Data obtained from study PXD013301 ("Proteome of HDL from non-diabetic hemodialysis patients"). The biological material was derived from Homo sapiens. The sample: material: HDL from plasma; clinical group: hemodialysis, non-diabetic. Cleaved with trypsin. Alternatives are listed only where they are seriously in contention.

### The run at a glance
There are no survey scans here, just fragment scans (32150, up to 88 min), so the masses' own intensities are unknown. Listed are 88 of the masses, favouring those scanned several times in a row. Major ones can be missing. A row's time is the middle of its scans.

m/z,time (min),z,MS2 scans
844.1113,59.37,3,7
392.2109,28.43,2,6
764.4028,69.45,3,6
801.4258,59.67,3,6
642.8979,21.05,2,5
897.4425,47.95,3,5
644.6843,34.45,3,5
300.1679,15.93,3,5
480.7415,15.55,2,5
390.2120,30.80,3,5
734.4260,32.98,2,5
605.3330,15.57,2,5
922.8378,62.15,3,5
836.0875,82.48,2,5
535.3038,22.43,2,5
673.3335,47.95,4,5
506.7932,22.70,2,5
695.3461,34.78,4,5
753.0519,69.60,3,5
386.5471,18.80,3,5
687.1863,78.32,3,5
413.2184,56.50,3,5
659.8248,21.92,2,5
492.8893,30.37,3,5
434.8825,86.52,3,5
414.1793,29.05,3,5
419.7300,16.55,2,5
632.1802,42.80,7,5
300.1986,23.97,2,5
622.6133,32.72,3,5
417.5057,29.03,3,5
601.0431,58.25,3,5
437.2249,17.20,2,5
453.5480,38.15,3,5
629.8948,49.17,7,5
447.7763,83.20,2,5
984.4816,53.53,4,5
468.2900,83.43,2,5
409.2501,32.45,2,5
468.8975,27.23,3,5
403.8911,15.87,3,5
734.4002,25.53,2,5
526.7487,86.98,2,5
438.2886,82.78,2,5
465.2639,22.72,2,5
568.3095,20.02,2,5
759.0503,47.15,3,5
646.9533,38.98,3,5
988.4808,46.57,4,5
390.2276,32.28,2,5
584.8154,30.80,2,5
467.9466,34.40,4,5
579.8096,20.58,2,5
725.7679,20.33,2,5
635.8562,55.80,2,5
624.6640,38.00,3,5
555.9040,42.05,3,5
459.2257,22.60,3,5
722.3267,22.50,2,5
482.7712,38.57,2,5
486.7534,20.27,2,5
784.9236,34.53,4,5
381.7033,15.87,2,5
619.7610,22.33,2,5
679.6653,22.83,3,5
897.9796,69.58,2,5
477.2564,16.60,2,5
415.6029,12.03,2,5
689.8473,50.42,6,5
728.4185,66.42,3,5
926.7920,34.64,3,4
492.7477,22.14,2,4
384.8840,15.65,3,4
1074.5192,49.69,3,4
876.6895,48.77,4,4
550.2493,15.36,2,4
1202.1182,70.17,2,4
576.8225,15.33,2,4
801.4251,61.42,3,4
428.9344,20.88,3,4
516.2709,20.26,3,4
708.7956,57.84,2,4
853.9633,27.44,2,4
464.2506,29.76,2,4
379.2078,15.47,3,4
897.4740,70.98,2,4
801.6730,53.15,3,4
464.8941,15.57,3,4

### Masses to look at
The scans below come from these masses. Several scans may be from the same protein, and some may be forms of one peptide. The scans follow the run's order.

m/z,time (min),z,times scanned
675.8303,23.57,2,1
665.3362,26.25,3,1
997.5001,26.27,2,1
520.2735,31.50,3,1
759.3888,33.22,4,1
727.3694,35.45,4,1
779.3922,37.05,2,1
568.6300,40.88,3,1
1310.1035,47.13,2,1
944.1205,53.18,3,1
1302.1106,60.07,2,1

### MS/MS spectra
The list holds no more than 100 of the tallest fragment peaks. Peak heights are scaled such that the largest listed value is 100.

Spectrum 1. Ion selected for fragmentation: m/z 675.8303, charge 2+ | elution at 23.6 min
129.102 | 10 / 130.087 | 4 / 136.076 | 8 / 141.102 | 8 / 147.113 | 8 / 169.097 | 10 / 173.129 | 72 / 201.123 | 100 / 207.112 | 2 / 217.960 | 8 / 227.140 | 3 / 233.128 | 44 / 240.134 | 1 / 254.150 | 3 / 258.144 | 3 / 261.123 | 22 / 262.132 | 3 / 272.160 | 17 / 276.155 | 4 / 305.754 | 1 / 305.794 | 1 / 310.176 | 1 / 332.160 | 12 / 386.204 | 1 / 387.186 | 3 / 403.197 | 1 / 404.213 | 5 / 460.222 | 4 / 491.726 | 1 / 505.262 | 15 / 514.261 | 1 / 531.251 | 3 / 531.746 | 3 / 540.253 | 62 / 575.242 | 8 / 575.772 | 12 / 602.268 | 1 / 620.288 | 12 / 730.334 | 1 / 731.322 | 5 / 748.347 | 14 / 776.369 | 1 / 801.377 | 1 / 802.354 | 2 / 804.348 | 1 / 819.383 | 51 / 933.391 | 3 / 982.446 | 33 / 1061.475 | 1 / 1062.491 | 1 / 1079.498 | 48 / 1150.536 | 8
Peak labels:
b2	201.12
a2	173.13
y9++	540.25
y7	819.38
y9	1079.50
internal PY-CO	233.13
y8	982.45
internal PY	261.12
b3	272.16
y4	505.26
y6	748.35
internal APY	332.16
y5	620.29
y10++	575.77
y1-H2O	129.10
internal AP	169.10
internal AP-CO	141.10
imm. Y	136.08
y1	147.11
internal PYAQD	575.24
y10	1150.54
y6-NH3	731.32
y3	404.21
internal PYAQ	460.22
y2	276.16
y1-NH3	130.09
y2-H2O	258.14
b3-H2O	254.15
y9-H2O++	531.25
y3-NH3	387.19
y7-NH3	802.35
y6-H2O	730.33
y3-H2O	386.20
internal APYA	403.20
y8++	491.73
y7-H2O	801.38
b5-H2O	514.26
ID: SLAPYAQDTQEK, almost certain, 99%

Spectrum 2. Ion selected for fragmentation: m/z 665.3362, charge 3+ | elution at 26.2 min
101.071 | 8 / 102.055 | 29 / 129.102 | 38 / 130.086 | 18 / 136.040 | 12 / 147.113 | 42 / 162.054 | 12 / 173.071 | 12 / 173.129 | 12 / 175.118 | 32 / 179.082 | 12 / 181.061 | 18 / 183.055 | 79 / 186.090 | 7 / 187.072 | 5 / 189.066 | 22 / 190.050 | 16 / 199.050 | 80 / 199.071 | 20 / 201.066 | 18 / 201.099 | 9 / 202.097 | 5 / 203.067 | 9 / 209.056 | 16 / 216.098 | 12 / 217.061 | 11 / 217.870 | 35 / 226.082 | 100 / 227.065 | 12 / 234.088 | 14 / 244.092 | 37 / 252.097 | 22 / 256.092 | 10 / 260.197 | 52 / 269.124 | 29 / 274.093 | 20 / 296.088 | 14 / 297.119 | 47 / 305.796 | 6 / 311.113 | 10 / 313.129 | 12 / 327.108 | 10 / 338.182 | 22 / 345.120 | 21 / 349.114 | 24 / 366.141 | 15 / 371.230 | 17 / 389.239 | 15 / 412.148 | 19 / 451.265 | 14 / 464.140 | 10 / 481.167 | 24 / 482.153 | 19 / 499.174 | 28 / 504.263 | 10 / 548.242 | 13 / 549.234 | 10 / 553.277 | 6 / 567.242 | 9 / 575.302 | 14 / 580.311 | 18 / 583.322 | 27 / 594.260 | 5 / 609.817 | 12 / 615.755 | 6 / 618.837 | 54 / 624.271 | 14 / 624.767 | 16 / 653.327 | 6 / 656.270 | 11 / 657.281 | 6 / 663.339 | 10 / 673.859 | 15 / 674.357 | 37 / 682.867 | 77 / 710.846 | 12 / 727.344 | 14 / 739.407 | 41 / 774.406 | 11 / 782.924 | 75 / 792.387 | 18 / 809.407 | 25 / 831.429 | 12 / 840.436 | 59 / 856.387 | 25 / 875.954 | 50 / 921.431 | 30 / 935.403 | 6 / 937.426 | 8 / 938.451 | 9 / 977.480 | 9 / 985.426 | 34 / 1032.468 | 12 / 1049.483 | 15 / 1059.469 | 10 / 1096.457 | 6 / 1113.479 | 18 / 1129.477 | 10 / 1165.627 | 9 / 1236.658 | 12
Peak labels:
b2-H2O	226.08
y12++	682.87
y14++	782.92
y15++	840.44
y11++	618.84
y2	260.20
y16++	875.95
b3-H2O	297.12
y1	147.11
y13++	739.41
y1-H2O	129.10
y12-NH3++	674.36
b2	244.09
a1	102.06
b5-H2O	499.17
y10++	583.32
y7	809.41
b4-H2O	412.15
y1-NH3	130.09
y7-NH3	792.39
y3-H2O	371.23
y3	389.24
y12-H2O++	673.86
y5	575.30
y15-H2O++	831.43
b2-NH3	227.07
y11	1236.66
a2	216.10
y14-NH3++	774.41
y4	504.26
y10	1165.63
internal DS	203.07
imm. Q	101.07
internal AD	187.07
ID: ENADSLQASLRPHADELK, almost certain, 99%

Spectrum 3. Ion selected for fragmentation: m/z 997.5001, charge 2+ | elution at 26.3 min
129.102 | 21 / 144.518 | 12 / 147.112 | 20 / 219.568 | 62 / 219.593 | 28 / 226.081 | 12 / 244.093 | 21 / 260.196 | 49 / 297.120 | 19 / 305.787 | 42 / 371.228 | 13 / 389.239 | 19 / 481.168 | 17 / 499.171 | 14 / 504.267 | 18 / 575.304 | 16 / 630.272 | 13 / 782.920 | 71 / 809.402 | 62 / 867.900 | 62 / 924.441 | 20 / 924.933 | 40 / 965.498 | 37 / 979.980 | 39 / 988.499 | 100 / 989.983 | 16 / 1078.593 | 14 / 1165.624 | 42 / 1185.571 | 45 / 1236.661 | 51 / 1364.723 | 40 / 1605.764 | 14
The same neutral mass as scan 2, in a different charge state and at about the same time. Shared peaks include that scan's y2, y3, y4, y5, y7, y10, y11 and y14++.
Peak labels:
p-H2O++	988.50
y14++	782.92
b16++	867.90
y7	809.40
y11	1236.66
y2	260.20
b11	1185.57
y10	1165.62
y12	1364.72
y8	965.50
b2	244.09
y1-H2O	129.10
y1	147.11
b17++	924.44
b3-H2O	297.12
y3	389.24
y4	504.27
y5	575.30
b15	1605.76
b5-H2O	499.17
y9	1078.59
y3-H2O	371.23
b6	630.27
b2-H2O	226.08
ID: ENADSLQASLRPHADELK, almost certain, 99%

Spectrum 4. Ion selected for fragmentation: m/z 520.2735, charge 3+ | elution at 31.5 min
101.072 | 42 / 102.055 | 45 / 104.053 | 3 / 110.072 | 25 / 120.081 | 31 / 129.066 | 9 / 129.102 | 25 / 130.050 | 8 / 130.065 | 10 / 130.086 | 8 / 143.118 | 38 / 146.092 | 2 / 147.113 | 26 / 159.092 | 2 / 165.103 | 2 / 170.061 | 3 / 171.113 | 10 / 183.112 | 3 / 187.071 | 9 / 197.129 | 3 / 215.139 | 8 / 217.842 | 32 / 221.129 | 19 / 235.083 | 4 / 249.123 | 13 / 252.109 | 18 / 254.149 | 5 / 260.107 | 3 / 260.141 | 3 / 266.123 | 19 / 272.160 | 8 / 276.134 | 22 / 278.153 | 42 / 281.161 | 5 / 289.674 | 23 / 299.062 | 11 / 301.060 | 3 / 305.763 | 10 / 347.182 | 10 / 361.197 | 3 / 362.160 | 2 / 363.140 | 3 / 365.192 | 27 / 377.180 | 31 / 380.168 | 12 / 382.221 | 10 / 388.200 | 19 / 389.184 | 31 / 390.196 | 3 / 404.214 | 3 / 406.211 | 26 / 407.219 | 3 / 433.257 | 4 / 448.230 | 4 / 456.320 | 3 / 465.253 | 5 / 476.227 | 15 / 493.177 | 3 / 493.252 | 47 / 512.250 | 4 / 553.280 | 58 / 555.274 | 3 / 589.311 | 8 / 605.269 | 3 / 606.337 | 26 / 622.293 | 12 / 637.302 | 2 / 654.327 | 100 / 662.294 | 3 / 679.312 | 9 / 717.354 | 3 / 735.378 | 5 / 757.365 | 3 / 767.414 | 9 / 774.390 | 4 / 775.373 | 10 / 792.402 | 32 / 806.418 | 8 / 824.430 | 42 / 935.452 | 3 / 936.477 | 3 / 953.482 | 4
Peak labels:
y5	654.33
y4	553.28
b4	493.25
imm. E	102.06
y7	824.43
imm. Q	101.07
y2	278.15
internal GL-CO	143.12
b7	792.40
internal TFQ	377.18
y3-NH3	389.18
imm. F	120.08
b3	365.19
b5	606.34
y1	147.11
y3	406.21
y1-H2O	129.10
imm. H	110.07
internal FQ	276.13
y3-H2O	388.20
internal TF-CO	221.13
internal HQ	266.12
internal NH	252.11
b4-NH3	476.23
internal TF	249.12
internal NHQ	380.17
internal GL	171.11
b7-NH3	775.37
b3-H2O	347.18
y6	767.41
internal EG	187.07
y1-NH3	130.09
b5-NH3	589.31
y7-H2O	806.42
internal GLT	272.16
internal LT	215.14
internal GLT-H2O	254.15
b6	735.38
y8	953.48
b7-H2O	774.39
imm. M	104.05
internal LT-H2O	197.13
y2-H2O	260.14
internal QM	260.11
y5-NH3	637.30
ID: LNHQLEGLTFQMK, almost certain, 99%

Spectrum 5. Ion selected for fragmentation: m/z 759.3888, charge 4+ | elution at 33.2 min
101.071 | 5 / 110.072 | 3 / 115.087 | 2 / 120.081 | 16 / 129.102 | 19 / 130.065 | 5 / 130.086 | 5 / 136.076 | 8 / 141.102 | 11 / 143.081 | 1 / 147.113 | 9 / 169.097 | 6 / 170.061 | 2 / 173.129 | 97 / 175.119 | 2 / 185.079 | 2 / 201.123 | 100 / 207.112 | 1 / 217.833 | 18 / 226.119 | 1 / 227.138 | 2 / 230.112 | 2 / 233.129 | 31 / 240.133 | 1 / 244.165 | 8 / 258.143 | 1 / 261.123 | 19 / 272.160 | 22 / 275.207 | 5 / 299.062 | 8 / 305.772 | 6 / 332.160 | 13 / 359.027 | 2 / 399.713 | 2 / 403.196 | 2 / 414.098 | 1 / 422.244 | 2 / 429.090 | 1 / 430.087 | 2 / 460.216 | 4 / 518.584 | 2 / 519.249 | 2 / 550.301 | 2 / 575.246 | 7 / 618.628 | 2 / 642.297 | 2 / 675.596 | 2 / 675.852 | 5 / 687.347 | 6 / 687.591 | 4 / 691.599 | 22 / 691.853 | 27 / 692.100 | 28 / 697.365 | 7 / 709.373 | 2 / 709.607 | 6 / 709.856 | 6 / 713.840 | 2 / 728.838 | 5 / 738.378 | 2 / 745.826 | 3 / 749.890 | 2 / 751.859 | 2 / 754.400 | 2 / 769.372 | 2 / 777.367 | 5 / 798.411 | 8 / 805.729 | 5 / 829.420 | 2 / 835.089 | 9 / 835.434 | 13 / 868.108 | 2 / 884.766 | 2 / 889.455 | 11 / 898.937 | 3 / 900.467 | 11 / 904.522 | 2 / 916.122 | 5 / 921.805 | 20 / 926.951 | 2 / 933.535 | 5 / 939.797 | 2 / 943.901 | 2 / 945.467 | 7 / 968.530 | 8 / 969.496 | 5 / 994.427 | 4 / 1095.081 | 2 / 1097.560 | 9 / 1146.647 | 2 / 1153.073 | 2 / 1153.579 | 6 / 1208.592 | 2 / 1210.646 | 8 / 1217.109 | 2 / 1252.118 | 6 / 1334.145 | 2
Compared with scan 1, this peptide measures about 1683.88 Da heavier. Shared peaks include that scan's b2, b3 and y1.
Peak labels:
b2	201.12
a2	173.13
y5+++	233.13
y23++++ 2nd isotope	692.10
y23++++ isotope	691.85
y23++++	691.60
b3	272.16
y23+++	921.81
internal PY	261.12
y1-H2O	129.10
imm. F	120.08
internal APY	332.16
y22+++	889.46
internal AP-CO	141.10
y9	1097.56
y1	147.11
y21+++	835.09
imm. Y	136.08
y8	968.53
y6	798.41
y10	1210.65
a3	244.17
internal PYAQD	575.25
y24+++	945.47
y5	697.37
internal AP	169.10
y21++	1252.12
y2	275.21
b17++	969.50
y1-NH3	130.09
imm. Q	101.07
internal PYAQ	460.22
imm. H	110.07
y10-CH4SO	1146.65
y18++	1095.08
y3	422.24
internal APYA	403.20
y12++	738.38
y8-CH4SO	904.52
y6++	399.71
internal TQ	230.11
y4	550.30
internal EK	258.14
internal EK-H2O	240.13
ID: SLAPYAQDTQEKLNHQLEGLTFQM[Oxidation]KK, almost certain, 99%

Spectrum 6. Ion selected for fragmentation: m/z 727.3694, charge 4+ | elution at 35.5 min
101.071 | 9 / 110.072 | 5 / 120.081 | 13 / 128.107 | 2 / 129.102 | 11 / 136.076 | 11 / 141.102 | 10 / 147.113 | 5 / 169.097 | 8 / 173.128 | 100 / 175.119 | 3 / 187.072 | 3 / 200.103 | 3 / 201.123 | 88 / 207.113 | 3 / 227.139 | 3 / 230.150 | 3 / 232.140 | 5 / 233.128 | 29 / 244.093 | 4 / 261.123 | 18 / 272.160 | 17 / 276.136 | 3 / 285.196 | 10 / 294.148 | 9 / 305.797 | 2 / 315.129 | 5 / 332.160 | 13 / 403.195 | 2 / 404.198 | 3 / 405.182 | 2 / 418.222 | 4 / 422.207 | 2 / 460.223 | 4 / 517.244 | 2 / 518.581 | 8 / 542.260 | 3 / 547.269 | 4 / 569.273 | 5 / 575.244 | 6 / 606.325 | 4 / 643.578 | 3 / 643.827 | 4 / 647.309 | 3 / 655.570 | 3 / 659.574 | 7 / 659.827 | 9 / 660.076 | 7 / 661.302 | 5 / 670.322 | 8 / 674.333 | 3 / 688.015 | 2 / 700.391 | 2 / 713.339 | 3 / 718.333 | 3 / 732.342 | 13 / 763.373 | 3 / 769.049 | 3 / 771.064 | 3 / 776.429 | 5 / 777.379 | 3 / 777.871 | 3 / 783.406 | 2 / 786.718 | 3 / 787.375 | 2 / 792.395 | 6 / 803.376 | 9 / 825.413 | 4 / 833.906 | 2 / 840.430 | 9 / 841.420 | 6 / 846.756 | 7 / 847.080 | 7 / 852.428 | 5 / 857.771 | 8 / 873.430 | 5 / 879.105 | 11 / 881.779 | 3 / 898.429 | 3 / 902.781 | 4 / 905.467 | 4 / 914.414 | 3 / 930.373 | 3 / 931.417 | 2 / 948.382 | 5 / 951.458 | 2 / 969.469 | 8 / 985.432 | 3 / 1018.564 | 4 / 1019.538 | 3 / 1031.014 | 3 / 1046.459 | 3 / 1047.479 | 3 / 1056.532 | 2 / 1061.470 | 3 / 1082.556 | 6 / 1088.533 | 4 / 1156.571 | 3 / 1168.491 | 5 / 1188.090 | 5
Against scan 5, this peptide measures about 128.08 Da lighter. Shared peaks include scan 5's b2, b3 and y1. Moved by the same mass, divided by the ion's charge: that scan's y5 to 569.27 (y4 here), y6 to 670.32 (y5 here), y9 to 969.47 (y8 here), y10 to 1082.56 (y9 here), y12++ to 674.33 (y11++ here).
Peak labels:
a2	173.13
b2	201.12
internal PY-CO	233.13
internal PY	261.12
b3	272.16
internal APY	332.16
imm. F	120.08
y22+++	879.11
y1-H2O	129.10
imm. Y	136.08
internal AP-CO	141.10
y7	840.43
y22++++ isotope	659.83
imm. Q	101.07
y2	294.15
y8	969.47
internal AP	169.10
y5	670.32
y22++++ 2nd isotope	660.08
y22++++	659.57
y21+++	846.76
y20+++	792.40
y9	1082.56
internal PYAQD	575.24
y20++	1188.09
y1	147.11
imm. H	110.07
internal AQD	315.13
y7-CH4SO	776.43
y4	569.27
y23+++	902.78
internal QD	244.09
y5-CH4SO	606.33
y8-CH4SO	905.47
y18++	1088.53
internal EG	187.07
internal AQ	200.10
y2-CH4SO	230.15
y2-H2O	276.14
y3-H2O	404.20
y11++	674.33
y17++	1031.01
y8-H2O	951.46
y6	783.41
y18-CH4SO++	1056.53
y3	422.21
y3-NH3	405.18
internal APYA	403.20
ID: SLAPYAQDTQEKLNHQLEGLTFQM[Oxidation]K, highly likely, 90%
Probable co-eluting peptide: FFGHGAEDSLADQAANEWGR (3+, m/z 726.66): y1 175.12, y2 232.14, y3 418.22, y5 661.30, y6 732.34, y7 803.38, b9 948.38, y9 1046.46, b10 1061.47

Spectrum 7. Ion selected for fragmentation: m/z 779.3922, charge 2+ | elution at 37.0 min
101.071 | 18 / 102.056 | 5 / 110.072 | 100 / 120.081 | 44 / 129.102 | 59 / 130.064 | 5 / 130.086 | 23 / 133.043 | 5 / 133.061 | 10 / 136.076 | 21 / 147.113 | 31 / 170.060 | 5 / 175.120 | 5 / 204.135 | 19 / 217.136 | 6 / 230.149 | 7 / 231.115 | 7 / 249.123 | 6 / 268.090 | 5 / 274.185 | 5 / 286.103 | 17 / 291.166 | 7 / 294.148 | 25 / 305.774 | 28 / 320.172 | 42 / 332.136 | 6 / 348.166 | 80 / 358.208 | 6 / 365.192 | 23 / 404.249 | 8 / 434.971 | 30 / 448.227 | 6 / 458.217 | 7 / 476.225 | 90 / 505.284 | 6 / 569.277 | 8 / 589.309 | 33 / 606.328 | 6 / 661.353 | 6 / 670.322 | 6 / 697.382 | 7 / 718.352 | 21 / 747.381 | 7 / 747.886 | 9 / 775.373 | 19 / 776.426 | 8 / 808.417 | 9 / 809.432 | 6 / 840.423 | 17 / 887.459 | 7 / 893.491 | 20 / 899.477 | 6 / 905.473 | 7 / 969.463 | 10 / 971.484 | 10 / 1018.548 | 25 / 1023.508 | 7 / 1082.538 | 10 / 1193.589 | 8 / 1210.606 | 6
Against scan 6, the neutral mass is about 1348.68 Da lighter. The peaks in common include scan 6's y1, y2, y4, y5, y7 and y8.
Peak labels:
imm. H	110.07
b4	476.23
b3	348.17
y1-H2O	129.10
imm. F	120.08
a3	320.17
b5	589.31
y1	147.11
y2	294.15
y1-NH3	130.09
b6	718.35
b7	775.37
imm. Q	101.07
y7	840.42
y8	969.46
y7-CH4SO	776.43
y10-NH3	1193.59
y4	569.28
y8-CH4SO	905.47
internal TF-H2O	231.12
y2-CH4SO	230.15
a7	747.38
b4-H2O	458.22
y5	670.32
y3-CH4SO	358.21
a4	448.23
y10	1210.61
internal TF	249.12
y5-CH4SO	606.33
imm. E	102.06
ID: LN[Ammonia-loss]HQLEGLTFQM[Oxidation]K, about even, 60%; or LNHQ[Ammonia-loss]LEGLTFQM[Oxidation]K, less likely, 15%
Too few site-determining ions to place the modification firmly.

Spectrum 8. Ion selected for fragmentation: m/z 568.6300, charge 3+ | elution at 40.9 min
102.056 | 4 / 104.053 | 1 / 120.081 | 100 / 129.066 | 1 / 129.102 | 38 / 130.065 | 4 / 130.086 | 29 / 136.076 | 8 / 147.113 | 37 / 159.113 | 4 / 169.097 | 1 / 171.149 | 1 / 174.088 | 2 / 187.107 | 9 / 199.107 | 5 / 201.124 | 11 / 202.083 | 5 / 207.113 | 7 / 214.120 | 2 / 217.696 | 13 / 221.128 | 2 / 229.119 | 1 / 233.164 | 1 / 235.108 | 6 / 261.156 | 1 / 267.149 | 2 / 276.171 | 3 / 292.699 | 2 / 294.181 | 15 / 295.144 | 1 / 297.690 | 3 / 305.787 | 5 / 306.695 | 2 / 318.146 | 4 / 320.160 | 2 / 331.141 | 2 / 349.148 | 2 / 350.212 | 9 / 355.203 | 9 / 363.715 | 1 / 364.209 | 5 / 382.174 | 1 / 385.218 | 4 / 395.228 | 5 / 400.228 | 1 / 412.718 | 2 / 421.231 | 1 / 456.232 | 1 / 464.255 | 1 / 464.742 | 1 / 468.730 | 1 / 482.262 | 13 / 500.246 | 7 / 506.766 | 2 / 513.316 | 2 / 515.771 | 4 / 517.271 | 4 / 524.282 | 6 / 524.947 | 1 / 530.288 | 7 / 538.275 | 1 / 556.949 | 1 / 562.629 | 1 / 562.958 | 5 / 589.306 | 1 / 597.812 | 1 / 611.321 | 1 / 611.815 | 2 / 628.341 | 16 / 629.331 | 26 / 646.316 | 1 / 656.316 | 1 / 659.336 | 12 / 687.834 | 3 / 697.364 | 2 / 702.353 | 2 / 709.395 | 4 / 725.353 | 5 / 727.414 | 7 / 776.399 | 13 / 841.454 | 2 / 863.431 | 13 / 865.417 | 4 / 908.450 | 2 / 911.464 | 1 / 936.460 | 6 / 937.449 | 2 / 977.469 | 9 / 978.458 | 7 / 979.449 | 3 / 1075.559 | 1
Peak labels:
imm. F	120.08
y1-H2O	129.10
y1	147.11
y1-NH3	130.09
y5	629.33
b5	628.34
y2	294.18
y7	863.43
y4	482.26
y6	776.40
a2	201.12
y8	977.47
b6-H2O++	355.20
y13+++	530.29
b4	500.25
internal SF-CO	207.11
b6	727.41
internal SF	235.11
b6++	364.21
y3	395.23
internal NS	202.08
p-NH3+++	562.96
b3	385.22
b6-H2O	709.40
y2-H2O	276.17
internal FF-CO	267.15
b10++	611.82
internal VN	214.12
internal LRDK	513.32
b7	841.45
b7-NH3++	412.72
internal NSF	349.15
internal NSF-H2O	331.14
internal NS-CO	174.09
y4-H2O	464.26
internal RDK	400.23
p-H2O+++	562.63
b8-NH3	911.46
b9++	538.28
b2	229.12
b5-NH3	611.32
b7++	421.23
internal FF	295.14
internal SFF	382.17
b8-NH3++	456.23
b8++	464.74
b9	1075.56
ID: DLRDKVNSFFSTFK, almost certain, 99%

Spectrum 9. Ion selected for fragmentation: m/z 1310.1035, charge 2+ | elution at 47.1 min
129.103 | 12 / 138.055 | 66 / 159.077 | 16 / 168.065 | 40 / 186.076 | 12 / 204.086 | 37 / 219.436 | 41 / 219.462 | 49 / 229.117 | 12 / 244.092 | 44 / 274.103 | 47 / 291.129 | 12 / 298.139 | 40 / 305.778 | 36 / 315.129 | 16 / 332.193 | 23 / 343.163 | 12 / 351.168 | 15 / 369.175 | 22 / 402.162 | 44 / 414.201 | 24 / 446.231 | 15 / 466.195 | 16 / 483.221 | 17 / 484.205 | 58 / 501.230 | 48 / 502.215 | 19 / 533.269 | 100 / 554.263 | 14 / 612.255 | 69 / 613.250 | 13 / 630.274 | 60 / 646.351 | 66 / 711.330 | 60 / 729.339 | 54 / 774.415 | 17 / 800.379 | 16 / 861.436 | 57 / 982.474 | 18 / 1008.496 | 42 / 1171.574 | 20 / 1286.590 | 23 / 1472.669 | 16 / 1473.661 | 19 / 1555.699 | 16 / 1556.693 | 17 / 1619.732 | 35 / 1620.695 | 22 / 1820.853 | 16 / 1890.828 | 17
Peak labels:
y5	533.27
b6-H2O	612.26
y6	646.35
b6	630.27
b7-H2O	711.33
b5-H2O	484.21
y8	861.44
b7	729.34
internal SAD	274.10
internal SADQ	402.16
internal DQ	244.09
y9	1008.50
b3-H2O	298.14
y13	1619.73
internal ADQV	414.20
y3	332.19
y11	1286.59
b4-H2O	369.18
y10	1171.57
b5	502.22
y12 isotope	1473.66
b10-H2O	982.47
y7	774.42
internal SA	159.08
y12	1472.67
b8	800.38
internal ADQ	315.13
y4	446.23
b6-NH3	613.25
y1-H2O	129.10
b2	229.12
internal DQV	343.16
ID: EVSADQVATVM[Oxidation]WDYFSQLSNNAK, highly likely, 95%

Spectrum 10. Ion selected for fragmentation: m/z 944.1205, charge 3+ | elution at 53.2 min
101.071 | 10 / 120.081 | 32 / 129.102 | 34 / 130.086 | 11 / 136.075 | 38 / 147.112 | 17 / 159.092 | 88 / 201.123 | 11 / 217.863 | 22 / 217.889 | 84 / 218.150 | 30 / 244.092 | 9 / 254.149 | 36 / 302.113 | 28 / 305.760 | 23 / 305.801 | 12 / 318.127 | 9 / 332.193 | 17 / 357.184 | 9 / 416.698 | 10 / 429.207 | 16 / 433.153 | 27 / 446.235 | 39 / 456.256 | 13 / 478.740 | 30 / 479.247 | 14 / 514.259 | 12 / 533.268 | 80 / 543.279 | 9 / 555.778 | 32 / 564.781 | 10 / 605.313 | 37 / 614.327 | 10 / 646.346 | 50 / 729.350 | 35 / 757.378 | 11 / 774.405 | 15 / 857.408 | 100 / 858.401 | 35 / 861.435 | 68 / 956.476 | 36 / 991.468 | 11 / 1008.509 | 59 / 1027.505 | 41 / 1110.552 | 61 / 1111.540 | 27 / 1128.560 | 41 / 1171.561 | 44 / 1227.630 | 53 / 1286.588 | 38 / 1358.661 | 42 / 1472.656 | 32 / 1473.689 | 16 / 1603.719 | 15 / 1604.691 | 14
Relative to scan 9, this peptide measures about 211.15 Da heavier. Shared peaks include scan 9's y5, y6, y7, y8, y9, y10, y11 and y12.
Peak labels:
b8	857.41
imm. W	159.09
y5	533.27
y8	861.44
b11-H2O	1110.55
y9	1008.51
b12	1227.63
y6	646.35
y10	1171.56
b13	1358.66
b10	1027.51
b11	1128.56
y4	446.24
imm. Y	136.08
y11	1286.59
b12-H2O++	605.31
b9	956.48
b7	729.35
y1-H2O	129.10
imm. F	120.08
b11-H2O++	555.78
y12	1472.66
b9++	478.74
y2	218.15
internal WD	302.11
b11-NH3	1111.54
internal MWD	433.15
y1	147.11
y3	332.19
b8++	429.21
y7	774.41
y13	1603.72
b4	456.26
b10++	514.26
y1-NH3	130.09
y2-NH3	201.12
y9-NH3	991.47
y7-NH3	757.38
b11++	564.78
imm. Q	101.07
b6	614.33
b3	357.18
internal MW	318.13
internal DQ	244.09
b5	543.28
ID: RAEVSADQVATVMWDYFSQLSNNAK, almost certain, 99%

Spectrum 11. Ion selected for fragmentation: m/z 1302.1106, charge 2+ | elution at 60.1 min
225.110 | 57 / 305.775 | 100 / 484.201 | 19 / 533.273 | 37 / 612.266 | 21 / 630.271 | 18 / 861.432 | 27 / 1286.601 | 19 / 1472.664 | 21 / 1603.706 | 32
Compared with scan 9, the neutral mass is about 15.99 Da lighter. Shared peaks include scan 9's b6, y5, y8, y11 and y12.
Peak labels:
y5	533.27
y13	1603.71
y8	861.43
b6-H2O	612.27
y12	1472.66
y11	1286.60
b5-H2O	484.20
b6	630.27
ID: EVSADQVATVMWDYFSQLSNNAK, highly likely, 90%

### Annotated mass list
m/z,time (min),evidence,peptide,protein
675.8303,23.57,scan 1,SLAPYAQDTQEK,APOA4
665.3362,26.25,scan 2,ENADSLQASLRPHADELK,APOA4
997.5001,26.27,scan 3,ENADSLQASLRPHADELK,APOA4
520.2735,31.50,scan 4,LNHQLEGLTFQMK,APOA4
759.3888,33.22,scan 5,SLAPYAQDTQEKLNHQLEGLTFQM[Oxidation]KK,APOA4
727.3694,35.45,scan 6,SLAPYAQDTQEKLNHQLEGLTFQM[Oxidation]K,APOA4
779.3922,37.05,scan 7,LN[Ammonia-loss]HQLEGLTFQM[Oxidation]K (uncertain),"APOA4, if the peptide is right"
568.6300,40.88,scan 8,DLRDKVNSFFSTFK,APOA4
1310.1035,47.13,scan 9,EVSADQVATVM[Oxidation]WDYFSQLSNNAK,APOA4
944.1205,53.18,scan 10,RAEVSADQVATVMWDYFSQLSNNAK,APOA4
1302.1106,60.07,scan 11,EVSADQVATVMWDYFSQLSNNAK,APOA4

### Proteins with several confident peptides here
- Scans 1, 2, 3, 4, 5, 6, 8, 9, 10 and 11: 8 peptides of Apolipoprotein A-IV (APOA4, P06727). These scans cover residues 19-43, 170-187, 222-247 and 346-359 of its 396 residues. Scan 7 may belong here too.